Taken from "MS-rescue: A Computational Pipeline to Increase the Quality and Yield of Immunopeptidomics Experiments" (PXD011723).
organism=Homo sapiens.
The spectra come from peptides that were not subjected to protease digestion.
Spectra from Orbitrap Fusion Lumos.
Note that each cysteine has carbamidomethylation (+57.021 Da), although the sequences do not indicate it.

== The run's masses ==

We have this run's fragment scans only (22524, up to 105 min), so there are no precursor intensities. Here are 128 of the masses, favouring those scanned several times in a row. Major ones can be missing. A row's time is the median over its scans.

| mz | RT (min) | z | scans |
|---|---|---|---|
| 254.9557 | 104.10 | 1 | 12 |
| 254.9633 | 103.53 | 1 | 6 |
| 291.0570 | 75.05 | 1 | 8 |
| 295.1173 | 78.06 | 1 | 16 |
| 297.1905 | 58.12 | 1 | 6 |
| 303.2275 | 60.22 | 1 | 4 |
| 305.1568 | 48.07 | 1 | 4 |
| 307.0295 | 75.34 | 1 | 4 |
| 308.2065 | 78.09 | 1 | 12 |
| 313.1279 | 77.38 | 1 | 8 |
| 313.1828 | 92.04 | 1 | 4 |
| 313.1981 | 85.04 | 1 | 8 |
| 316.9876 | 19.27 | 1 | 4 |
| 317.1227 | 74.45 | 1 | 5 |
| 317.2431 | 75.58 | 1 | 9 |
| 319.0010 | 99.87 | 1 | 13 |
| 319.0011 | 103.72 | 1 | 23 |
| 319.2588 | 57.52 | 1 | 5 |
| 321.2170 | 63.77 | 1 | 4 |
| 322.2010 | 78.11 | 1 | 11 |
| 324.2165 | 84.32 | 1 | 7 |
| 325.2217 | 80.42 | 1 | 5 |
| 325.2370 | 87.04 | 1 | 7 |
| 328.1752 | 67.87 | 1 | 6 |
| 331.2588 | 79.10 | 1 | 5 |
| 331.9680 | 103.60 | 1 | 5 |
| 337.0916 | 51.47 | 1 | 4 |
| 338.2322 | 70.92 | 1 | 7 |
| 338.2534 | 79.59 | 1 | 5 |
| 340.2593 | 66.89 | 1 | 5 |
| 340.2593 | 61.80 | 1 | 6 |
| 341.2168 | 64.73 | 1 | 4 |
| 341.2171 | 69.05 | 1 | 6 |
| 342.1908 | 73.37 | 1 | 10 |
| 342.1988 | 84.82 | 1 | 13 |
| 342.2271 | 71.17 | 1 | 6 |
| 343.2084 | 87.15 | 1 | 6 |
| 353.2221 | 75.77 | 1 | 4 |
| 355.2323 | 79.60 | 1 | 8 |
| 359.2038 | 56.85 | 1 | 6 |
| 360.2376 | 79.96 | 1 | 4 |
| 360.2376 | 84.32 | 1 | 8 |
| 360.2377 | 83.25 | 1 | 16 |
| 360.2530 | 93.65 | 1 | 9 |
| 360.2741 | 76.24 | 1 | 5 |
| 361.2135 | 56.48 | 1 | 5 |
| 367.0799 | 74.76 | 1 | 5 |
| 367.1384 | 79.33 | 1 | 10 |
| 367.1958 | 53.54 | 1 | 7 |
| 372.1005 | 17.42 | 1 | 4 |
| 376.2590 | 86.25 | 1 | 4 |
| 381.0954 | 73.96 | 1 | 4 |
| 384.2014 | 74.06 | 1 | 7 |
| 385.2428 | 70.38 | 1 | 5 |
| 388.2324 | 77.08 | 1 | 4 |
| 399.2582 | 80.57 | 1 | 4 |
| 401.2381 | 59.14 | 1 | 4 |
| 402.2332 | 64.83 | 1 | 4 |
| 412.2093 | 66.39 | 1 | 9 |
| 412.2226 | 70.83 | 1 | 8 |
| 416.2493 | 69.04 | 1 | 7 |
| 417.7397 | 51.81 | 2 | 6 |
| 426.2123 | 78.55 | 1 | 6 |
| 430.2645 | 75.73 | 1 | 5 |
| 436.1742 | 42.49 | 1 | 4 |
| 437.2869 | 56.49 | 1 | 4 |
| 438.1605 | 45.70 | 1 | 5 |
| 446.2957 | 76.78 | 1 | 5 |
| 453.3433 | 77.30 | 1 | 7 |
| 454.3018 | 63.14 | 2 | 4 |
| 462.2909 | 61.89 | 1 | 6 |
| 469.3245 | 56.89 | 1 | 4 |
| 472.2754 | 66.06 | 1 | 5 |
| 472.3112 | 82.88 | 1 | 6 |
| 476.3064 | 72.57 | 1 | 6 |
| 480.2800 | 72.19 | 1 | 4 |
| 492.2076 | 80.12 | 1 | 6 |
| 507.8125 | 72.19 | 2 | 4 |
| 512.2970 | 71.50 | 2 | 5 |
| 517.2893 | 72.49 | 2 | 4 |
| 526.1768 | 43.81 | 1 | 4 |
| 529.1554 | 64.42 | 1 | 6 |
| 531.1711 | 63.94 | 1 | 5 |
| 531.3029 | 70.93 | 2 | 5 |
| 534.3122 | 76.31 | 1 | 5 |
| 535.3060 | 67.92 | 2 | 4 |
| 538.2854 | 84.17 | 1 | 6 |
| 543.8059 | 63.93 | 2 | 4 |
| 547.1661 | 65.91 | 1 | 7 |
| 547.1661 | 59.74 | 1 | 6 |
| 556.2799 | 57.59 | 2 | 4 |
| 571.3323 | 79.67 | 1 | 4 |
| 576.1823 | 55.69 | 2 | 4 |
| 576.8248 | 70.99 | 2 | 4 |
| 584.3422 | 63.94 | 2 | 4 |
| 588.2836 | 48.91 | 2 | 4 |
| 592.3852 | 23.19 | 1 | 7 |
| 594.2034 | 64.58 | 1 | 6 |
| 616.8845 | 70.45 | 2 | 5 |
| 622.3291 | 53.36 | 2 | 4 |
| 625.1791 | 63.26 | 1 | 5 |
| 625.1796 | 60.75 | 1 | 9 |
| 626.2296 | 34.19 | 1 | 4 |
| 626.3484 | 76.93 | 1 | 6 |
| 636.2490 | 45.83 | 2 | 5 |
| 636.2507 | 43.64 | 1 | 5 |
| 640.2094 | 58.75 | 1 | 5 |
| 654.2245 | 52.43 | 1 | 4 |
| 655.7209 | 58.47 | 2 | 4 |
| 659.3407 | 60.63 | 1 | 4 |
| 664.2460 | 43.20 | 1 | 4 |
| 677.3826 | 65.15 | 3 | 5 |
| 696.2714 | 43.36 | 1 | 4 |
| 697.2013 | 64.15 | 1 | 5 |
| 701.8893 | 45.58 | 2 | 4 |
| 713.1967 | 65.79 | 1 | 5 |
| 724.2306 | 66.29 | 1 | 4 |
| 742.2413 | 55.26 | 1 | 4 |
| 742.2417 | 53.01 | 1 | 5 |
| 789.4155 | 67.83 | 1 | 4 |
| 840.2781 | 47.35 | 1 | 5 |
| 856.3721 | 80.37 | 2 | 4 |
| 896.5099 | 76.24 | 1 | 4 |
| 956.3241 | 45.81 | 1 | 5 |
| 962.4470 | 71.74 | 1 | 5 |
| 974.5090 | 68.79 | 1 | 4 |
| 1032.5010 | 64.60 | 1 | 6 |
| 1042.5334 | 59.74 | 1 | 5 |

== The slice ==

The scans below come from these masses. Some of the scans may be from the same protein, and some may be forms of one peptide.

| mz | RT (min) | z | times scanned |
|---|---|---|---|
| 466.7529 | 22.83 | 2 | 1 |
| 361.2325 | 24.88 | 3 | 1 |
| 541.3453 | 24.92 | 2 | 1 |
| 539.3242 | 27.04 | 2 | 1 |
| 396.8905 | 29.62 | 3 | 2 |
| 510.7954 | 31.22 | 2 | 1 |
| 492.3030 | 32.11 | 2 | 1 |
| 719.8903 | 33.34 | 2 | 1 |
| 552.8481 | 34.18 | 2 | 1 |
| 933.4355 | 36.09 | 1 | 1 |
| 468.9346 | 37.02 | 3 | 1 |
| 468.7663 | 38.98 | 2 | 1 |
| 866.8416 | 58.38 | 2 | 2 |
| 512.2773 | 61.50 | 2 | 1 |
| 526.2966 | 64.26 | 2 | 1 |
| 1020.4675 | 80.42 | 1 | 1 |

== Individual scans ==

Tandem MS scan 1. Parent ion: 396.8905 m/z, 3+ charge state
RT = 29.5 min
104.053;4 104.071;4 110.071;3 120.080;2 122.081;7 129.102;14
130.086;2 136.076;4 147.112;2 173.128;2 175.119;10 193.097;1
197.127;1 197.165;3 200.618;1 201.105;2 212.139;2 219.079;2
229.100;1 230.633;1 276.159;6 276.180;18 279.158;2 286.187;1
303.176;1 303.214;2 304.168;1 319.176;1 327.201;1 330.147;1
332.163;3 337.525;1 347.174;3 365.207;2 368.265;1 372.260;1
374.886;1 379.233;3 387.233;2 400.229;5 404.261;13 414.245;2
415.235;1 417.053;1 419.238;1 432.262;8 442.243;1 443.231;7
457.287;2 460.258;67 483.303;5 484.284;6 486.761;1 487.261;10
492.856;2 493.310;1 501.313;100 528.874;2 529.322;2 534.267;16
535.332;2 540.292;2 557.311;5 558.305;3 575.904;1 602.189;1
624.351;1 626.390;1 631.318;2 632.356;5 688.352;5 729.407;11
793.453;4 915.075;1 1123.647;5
Match: KM(ox)ALPMPTKR - 99%
From: Disco-interacting protein 2 homolog B (DIP2B, Q9P265)
Fragment ions: 104.053 imm(M) | 175.119 y1 | 201.105 PM-CO internal | 212.139 b2-CH4SO | 219.079 M(ox)A internal | 229.100 PM internal | 230.633 b4^2 | 279.158 b5^2 | 286.187 y2-NH3 | 303.214 y2 | 319.176 a3 | 327.201 PTK internal | 330.147 b3-NH3 | 332.163 M(ox)AL internal | 347.174 b3 | 365.207 y6^2 | 387.233 y3-NH3 | 404.261 y3 | 432.262 a4 | 442.243 b4-H2O | 443.231 b4-NH3 | 460.258 b4 | 483.303 y4-H2O | 484.284 y4-NH3 | 493.310 b5-CH4SO | 501.313 y4 | 557.311 b5 | 624.351 b6-CH4SO | 632.356 y5 | 688.352 b6 | 729.407 y6

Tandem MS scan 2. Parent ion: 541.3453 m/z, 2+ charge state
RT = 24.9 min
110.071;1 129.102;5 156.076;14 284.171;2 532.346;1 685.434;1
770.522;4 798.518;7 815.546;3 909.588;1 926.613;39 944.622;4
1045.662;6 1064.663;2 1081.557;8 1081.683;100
Match: RLSKSIIKH - 90%
From: A-kinase anchor protein 11 (AKAP11, Q9UKA4)
Fragment ions: 110.071 imm(H) | 156.076 y1 | 284.171 y2 | 685.434 b6 | 770.522 a7 | 798.518 b7 | 909.588 b8-NH3 | 926.613 b8 | 1081.683 precursor

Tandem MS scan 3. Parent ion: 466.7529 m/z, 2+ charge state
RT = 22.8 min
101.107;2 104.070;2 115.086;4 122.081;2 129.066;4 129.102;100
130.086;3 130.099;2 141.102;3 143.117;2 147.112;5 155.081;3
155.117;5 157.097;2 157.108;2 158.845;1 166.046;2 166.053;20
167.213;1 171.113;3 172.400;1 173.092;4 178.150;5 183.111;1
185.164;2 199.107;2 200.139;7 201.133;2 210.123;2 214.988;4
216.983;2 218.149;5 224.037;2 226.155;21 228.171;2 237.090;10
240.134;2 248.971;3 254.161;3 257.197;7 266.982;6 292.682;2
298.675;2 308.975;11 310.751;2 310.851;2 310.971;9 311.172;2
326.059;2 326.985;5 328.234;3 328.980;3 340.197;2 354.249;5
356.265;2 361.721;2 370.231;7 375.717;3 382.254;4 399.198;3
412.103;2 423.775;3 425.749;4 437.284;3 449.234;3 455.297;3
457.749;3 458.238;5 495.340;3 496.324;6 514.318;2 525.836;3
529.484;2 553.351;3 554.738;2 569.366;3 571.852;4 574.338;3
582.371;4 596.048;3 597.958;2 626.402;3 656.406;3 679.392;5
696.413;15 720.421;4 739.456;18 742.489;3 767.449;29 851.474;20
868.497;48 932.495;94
Match: RPKLSNAM(ox) - 99%
From: G protein pathway suppressor 2 (GPS2, Q13227)
Fragment ions: 101.107 imm(K) | 166.053 y1 | 173.092 y2-CH4SO | 237.090 y2 | 254.161 b2 | 340.197 b6-NH3^2 | 375.717 b7-NH3^2 | 382.254 b3 | 457.749 precursor-H2O^2 | 458.238 precursor-NH3^2 | 495.340 b4 | 582.371 b5 | 679.392 b6-NH3 | 696.413 b6 | 739.456 a7 | 767.449 b7 | 932.495 precursor

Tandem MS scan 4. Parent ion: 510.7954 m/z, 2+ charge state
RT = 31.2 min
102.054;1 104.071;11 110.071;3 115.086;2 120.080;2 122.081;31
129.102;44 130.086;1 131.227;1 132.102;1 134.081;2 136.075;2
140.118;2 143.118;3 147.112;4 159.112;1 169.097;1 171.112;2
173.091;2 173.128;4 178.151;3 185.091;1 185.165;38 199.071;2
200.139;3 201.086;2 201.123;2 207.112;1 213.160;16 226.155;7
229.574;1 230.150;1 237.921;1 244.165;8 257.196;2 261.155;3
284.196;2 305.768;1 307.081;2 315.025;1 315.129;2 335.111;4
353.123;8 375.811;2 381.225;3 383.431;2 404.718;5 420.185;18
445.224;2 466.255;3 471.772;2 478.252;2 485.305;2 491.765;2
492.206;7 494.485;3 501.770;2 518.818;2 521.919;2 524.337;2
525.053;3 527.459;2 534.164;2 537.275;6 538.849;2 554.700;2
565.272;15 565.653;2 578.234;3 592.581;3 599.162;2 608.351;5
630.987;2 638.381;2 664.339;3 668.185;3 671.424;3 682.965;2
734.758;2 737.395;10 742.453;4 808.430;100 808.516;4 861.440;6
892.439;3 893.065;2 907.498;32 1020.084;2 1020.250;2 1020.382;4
Match: IVAENLHPK - 99%
From: Torsin-1B (TOR1B, O14657)
Fragment ions: 102.054 imm(E) | 110.071 imm(H) | 129.102 y1-H2O | 130.086 y1-NH3 | 143.118 VA-CO internal | 147.112 y1 | 171.112 VA internal | 173.091 AE-CO internal | 185.165 a2 | 201.086 AE internal | 213.160 b2 | 226.155 y2-H2O | 244.165 y2 | 284.196 b3 | 315.129 AEN internal | 381.225 y3 | 404.718 y7^2 | 608.351 y5 | 737.395 y6 | 808.430 y7 | 907.498 y8

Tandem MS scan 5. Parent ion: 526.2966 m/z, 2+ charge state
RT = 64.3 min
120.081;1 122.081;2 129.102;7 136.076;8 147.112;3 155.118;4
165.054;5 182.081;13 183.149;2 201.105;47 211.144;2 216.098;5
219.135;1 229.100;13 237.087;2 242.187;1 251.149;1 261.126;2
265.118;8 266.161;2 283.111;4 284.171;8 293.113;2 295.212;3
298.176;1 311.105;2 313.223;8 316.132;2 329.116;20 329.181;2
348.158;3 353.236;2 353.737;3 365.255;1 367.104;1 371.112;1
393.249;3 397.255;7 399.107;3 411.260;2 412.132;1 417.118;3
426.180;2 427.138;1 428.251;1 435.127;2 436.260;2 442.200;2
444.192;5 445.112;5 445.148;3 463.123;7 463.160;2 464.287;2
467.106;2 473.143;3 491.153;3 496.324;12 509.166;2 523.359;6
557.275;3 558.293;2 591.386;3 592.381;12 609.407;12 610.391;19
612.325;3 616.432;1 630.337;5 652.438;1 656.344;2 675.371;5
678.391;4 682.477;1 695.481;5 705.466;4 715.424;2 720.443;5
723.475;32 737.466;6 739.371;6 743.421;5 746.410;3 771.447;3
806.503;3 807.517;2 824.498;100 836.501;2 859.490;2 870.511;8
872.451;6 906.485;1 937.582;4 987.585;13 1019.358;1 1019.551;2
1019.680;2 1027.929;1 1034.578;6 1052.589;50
Match: KLAPISIM(ox)Y - 99%
From: NADH-ubiquinone oxidoreductase chain 2 (MT-ND2, P03891)
Fragment ions: 136.076 imm(Y) | 182.081 y1 | 242.187 b2 | 265.118 y2-CH4SO | 295.212 b3-H2O | 298.176 PIS internal | 311.105 y2-H2O | 313.223 b3 | 329.116 y2 | 348.158 SIM(ox) internal | 353.236 b7-H2O^2 | 393.249 b4-NH3 | 411.260 PISI internal | 442.200 y3 | 523.359 b5 | 558.293 PISIM(ox) internal | 592.381 b6-H2O | 610.391 b6 | 675.371 y6-CH4SO | 695.481 a7 | 705.466 b7-H2O | 723.475 b7 | 739.371 y6 | 746.410 y7-CH4SO | 859.490 y8-CH4SO | 870.511 b8

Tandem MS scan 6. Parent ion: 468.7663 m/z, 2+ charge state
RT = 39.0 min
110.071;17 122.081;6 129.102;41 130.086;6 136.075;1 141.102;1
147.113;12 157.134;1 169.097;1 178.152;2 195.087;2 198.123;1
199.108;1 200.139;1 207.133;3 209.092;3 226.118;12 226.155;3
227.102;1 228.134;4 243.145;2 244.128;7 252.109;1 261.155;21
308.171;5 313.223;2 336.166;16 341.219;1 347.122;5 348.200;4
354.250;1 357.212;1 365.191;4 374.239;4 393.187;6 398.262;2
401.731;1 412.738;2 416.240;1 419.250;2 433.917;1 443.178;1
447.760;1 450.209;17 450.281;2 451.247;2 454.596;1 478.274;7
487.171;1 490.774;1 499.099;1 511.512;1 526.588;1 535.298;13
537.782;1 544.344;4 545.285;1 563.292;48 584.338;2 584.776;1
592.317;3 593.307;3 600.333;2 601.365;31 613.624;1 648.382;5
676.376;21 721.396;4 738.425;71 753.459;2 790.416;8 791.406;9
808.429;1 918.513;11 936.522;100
Match: TPHVQVAGK - 90%
From: Rho GTPase-activating protein 6 (ARHGAP6, O43182)
Fragment ions: 110.071 imm(H) | 129.102 y1-H2O | 130.086 y1-NH3 | 147.113 y1 | 199.108 b2 | 228.134 VAG internal | 308.171 a3 | 336.166 b3 | 357.212 y4-NH3 | 365.191 HVQ internal | 374.239 y4 | 535.298 a5 | 545.285 b5-H2O | 563.292 b5 | 584.338 y6-NH3 | 601.365 y6 | 721.396 y7-NH3 | 738.425 y7 | 790.416 b8 | 936.522 precursor

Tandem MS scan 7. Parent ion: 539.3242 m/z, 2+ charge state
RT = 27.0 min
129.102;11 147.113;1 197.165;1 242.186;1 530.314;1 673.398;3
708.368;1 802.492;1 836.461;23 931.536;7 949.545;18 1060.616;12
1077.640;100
Match: KIYGRALEK - 99%
From: Mitochondrial import inner membrane translocase subunit Tim21 (TIMM21, Q9BVV7)
Fragment ions: 129.102 y1-H2O | 147.113 y1 | 242.186 b2 | 530.314 precursor-H2O^2 | 673.398 y6 | 802.492 b7 | 836.461 y7 | 931.536 b8 | 949.545 y8 | 1077.640 precursor

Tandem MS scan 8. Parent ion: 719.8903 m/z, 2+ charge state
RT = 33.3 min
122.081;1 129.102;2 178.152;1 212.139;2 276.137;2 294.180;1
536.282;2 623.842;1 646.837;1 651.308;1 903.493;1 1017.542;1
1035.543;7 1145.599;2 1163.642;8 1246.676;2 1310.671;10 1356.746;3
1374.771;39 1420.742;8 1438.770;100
Match: KM(ox)KGTLIDNQFK - 99%
From: STING ER exit protein (STEEP1, Q9H5V9)
Fragment ions: 129.102 y1-H2O | 212.139 b2-CH4SO | 276.137 b2 | 294.180 y2 | 536.282 y4 | 646.837 b11^2 | 651.308 y5 | 903.493 b8 | 1017.542 b9 | 1035.543 y9 | 1145.599 b10 | 1163.642 y10 | 1246.676 y11-CH4SO | 1310.671 y11 | 1438.770 precursor

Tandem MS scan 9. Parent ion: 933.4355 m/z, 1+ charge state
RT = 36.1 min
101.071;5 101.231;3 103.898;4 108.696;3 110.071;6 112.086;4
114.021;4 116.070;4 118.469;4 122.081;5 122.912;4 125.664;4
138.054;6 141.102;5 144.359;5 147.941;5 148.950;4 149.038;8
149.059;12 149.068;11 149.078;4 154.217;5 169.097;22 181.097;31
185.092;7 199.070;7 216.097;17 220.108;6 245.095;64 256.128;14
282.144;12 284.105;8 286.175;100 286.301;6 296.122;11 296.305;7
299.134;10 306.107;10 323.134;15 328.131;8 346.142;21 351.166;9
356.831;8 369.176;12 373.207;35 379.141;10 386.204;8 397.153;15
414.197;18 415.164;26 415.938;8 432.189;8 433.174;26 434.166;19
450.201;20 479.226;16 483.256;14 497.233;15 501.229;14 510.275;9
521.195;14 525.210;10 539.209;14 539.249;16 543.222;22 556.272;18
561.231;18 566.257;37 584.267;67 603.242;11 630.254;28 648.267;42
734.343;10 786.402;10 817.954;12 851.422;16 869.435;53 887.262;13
Match: M(ox)PTSQSPAV - 99%
From: Transcription initiation factor TFIID subunit 9 (TAF9, Q16594)
Fragment ions: 101.071 imm(Q) | 181.097 b2-CH4SO | 245.095 b2 | 256.128 SPA internal | 282.144 b3-CH4SO | 286.175 y3 | 346.142 b3 | 369.176 b4-CH4SO | 373.207 y4 | 414.197 PTSQ internal | 415.164 b4-H2O | 433.174 b4 | 483.256 y5-H2O | 497.233 b5-CH4SO | 501.229 PTSQS internal | 543.222 b5-H2O | 561.231 b5 | 584.267 b6-CH4SO | 630.254 b6-H2O | 648.267 b6 | 786.402 y8 | 869.435 precursor-CH4SO

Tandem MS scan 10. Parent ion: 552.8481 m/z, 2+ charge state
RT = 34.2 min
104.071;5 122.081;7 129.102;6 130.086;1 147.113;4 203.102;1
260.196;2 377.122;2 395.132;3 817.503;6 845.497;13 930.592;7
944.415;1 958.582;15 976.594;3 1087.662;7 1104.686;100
Match: KTVRFNVLK - 90%
From: Small ribosomal subunit protein uS17 (RPS11, P62280)
Fragment ions: 129.102 y1-H2O | 130.086 y1-NH3 | 147.113 y1 | 260.196 y2 | 817.503 a7 | 845.497 b7 | 930.592 a8 | 958.582 b8 | 976.594 y8 | 1104.686 precursor

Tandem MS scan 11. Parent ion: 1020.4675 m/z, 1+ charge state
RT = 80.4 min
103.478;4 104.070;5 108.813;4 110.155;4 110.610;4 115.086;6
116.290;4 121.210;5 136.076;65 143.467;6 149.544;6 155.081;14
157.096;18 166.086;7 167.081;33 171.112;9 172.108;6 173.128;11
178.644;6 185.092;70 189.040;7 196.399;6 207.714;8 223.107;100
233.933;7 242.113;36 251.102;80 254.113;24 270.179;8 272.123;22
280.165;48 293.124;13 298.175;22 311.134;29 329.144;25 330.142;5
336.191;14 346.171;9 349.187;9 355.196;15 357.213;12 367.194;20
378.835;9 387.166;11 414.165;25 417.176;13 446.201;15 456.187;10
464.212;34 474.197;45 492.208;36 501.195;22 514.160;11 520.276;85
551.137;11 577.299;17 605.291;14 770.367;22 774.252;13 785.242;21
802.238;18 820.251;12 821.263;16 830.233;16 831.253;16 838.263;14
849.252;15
Match: SYYSPSIGF - 99%
From: YTH domain-containing family protein 2 (YTHDF2, Q9Y5A9)
Fragment ions: 136.076 imm(Y) | 166.086 y1 | 223.107 y2 | 251.102 b2 | 254.113 SPS-H2O internal | 272.123 SPS internal | 280.165 PSI-H2O internal | 298.175 PSI internal | 336.191 y3 | 355.196 PSIG internal | 414.165 b3 | 501.195 b4 | 520.276 y5 | 770.367 y7

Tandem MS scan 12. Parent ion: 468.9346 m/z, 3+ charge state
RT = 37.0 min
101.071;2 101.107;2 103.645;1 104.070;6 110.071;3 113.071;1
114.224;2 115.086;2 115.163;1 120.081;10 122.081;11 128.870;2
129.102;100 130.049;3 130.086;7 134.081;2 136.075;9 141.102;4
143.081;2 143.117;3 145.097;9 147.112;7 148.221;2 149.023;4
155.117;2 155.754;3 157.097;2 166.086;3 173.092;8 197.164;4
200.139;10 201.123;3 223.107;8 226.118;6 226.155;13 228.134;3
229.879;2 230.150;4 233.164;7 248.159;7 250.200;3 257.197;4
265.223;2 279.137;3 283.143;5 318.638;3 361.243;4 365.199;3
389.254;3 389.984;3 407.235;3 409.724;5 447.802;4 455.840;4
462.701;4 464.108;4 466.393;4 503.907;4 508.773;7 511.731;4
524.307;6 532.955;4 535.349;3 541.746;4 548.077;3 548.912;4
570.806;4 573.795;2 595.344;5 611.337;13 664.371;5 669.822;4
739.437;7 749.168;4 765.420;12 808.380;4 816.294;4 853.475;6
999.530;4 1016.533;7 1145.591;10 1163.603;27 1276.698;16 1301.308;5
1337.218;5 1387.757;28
Match: KIFYNKSYLTK - 99%
From: Zinc finger protein 33A (ZNF33A, Q06730) (or a close relative)
Fragment ions: 101.107 a1 | 120.081 imm(F) | 129.102 y1-H2O | 130.086 y1-NH3 | 136.075 imm(Y) | 147.112 y1 | 230.150 y2-H2O | 248.159 y2 | 361.243 y3 | 389.254 b3 | 508.773 y8^2 | 524.307 y4 | 570.806 b9-NH3^2 | 573.795 y9-NH3^2 | 611.337 y5 | 739.437 y6 | 853.475 y7 | 1016.533 y8 | 1145.591 y9-H2O | 1163.603 y9 | 1276.698 y10

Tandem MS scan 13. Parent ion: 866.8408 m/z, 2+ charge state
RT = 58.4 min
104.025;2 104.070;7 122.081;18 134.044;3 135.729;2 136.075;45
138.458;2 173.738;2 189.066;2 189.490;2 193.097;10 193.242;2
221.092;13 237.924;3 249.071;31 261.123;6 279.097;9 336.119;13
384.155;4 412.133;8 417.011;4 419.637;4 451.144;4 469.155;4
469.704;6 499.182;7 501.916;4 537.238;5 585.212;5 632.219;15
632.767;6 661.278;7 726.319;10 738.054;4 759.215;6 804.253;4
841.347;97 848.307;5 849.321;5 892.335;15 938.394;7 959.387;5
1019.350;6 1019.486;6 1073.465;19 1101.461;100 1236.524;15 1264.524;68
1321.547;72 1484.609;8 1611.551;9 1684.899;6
Match: YRGGYEDPYYGYDD - 99%
From: Heterogeneous nuclear ribonucleoprotein R (HNRNPR, O43390)
Fragment ions: 134.044 y1 | 136.075 imm(Y) | 193.097 GY-CO internal | 221.092 GY internal | 249.071 y2 | 261.123 PY internal | 279.097 YD internal | 336.119 GYD internal | 384.155 YYG internal | 412.133 y3 | 451.144 y4-H2O | 469.155 y4 | 469.704 b8^2 | 499.182 YGYD internal | 632.219 y5 | 632.767 b10^2 | 661.278 b11^2 | 726.319 b6 | 841.347 b7 | 892.335 y7 | 938.394 b8 | 1073.465 a9 | 1101.461 b9 | 1236.524 a10 | 1264.524 b10 | 1321.547 b11 | 1484.609 b12

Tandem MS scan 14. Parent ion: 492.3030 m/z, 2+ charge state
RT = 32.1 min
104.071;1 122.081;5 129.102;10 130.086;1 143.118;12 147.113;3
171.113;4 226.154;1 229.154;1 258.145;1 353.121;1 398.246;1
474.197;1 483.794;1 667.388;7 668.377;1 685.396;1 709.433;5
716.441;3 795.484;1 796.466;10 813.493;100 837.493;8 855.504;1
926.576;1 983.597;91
Match: GLPTRALQK - 99%
From: Centromere protein F (CENPF, P49454)
Fragment ions: 129.102 y1-H2O | 130.086 y1-NH3 | 143.118 a2 | 147.113 y1 | 171.113 b2 | 258.145 y2-NH3 | 398.246 y7-H2O^2 | 483.794 precursor-NH3^2 | 667.388 PTRALQ internal | 709.433 b7 | 716.441 y6 | 795.484 y7-H2O | 796.466 y7-NH3 | 813.493 y7 | 837.493 b8 | 926.576 y8 | 983.597 precursor

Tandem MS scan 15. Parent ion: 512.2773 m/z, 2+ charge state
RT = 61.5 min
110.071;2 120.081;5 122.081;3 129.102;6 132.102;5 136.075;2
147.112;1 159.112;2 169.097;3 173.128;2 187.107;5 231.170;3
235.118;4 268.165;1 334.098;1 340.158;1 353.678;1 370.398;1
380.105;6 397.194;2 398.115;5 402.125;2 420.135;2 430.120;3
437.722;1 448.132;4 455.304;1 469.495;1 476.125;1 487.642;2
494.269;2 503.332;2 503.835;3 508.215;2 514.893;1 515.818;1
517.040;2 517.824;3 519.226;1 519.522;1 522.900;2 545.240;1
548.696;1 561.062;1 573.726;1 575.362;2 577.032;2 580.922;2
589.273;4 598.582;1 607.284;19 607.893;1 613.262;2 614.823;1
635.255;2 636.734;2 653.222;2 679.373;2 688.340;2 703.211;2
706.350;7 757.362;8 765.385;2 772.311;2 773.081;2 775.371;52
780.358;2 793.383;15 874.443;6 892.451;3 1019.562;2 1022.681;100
Match: HPADSVVSVL - 95%
From: Solute carrier family 25 member 3 (SLC25A3, Q00325)
Fragment ions: 110.071 imm(H) | 132.102 y1 | 231.170 y2 | 235.118 b2 | 353.678 b7^2 | 397.194 b8^2 | 437.722 b9-H2O^2 | 508.215 b5 | 589.273 b6-H2O | 607.284 b6 | 688.340 b7-H2O | 706.350 b7 | 765.385 a8 | 775.371 b8-H2O | 793.383 b8 | 874.443 b9-H2O | 892.451 b9

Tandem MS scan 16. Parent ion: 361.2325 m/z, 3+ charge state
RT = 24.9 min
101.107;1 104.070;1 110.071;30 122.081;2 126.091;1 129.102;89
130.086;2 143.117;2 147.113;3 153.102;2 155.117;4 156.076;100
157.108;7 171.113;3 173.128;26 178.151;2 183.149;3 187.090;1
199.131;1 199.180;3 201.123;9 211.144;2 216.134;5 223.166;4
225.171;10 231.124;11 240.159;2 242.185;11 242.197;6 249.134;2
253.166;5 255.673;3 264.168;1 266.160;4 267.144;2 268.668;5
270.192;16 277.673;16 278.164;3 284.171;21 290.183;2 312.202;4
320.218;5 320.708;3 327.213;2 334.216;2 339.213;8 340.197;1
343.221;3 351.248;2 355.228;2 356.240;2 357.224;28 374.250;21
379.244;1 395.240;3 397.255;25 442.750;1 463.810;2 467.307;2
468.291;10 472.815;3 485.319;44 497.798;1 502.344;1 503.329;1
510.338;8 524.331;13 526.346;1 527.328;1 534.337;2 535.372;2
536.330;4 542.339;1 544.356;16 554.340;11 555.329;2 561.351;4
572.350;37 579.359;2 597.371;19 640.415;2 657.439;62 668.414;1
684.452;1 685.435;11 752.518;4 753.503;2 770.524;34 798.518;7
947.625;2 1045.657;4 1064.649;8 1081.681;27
The same neutral mass as scan 2, in a different charge state and at about the same time. The peaks in common include scan 2's b6, b7, y1 and y2.
Match: RLSKSIIKH - 99%
From: A-kinase anchor protein 11 (AKAP11, Q9UKA4)
Fragment ions: 101.107 imm(K) | 110.071 imm(H) | 156.076 y1 | 173.128 LS-CO internal | 199.131 y3^2 | 201.123 LS internal | 216.134 SK internal | 242.185 IK internal | 242.197 a2 | 253.166 b2-NH3 | 255.673 y4^2 | 266.160 y2-H2O | 267.144 y2-NH3 | 270.192 b2 | 277.673 b5-H2O^2 | 278.164 b5-NH3^2 | 284.171 y2 | 290.183 y5-H2O^2 | 334.216 b6-H2O^2 | 339.213 b3-H2O | 340.197 b3-NH3 | 343.221 b6^2 | 355.228 precursor-H2O^3 | 357.224 b3 | 379.244 y3-H2O | 397.255 y3 | 463.810 b8^2 | 467.307 b4-H2O | 468.291 b4-NH3 | 485.319 b4 | 510.338 y4 | 544.356 a5 | 554.340 b5-H2O | 555.329 b5-NH3 | 572.350 b5 | 579.359 y5-H2O | 597.371 y5 | 657.439 a6 | 668.414 b6-NH3 | 685.435 b6 | 770.524 a7 | 798.518 b7 | 1081.681 precursor

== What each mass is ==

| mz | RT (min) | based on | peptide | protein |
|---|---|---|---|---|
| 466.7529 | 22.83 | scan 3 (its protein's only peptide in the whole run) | RPKLSNAM(ox) | GPS2 (rests on one peptide) |
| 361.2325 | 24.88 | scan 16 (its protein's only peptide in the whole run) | RLSKSIIKH | AKAP11 (rests on one peptide) |
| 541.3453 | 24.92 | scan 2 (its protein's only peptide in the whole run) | RLSKSIIKH | AKAP11 (rests on one peptide) |
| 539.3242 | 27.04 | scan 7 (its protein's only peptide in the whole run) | KIYGRALEK | TIMM21 (rests on one peptide) |
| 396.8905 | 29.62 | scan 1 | KM(ox)ALPMPTKR | DIP2B |
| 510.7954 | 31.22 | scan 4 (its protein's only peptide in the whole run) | IVAENLHPK | TOR1B (rests on one peptide) |
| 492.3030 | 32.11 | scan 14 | GLPTRALQK | CENPF |
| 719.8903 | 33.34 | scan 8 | KM(ox)KGTLIDNQFK | STEEP1 |
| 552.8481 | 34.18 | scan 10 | KTVRFNVLK | RPS11 |
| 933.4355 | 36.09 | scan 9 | M(ox)PTSQSPAV | TAF9 |
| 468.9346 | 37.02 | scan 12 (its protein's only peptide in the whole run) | KIFYNKSYLTK | ZNF33A (or a close relative) (rests on one peptide) |
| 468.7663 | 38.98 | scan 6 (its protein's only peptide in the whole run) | TPHVQVAGK | ARHGAP6 (rests on one peptide) |
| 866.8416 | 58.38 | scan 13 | YRGGYEDPYYGYDD | HNRNPR |
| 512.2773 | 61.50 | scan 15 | HPADSVVSVL | SLC25A3 |
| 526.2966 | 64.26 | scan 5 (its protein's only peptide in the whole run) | KLAPISIM(ox)Y | MT-ND2 (rests on one peptide) |
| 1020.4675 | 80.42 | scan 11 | SYYSPSIGF | YTHDF2 |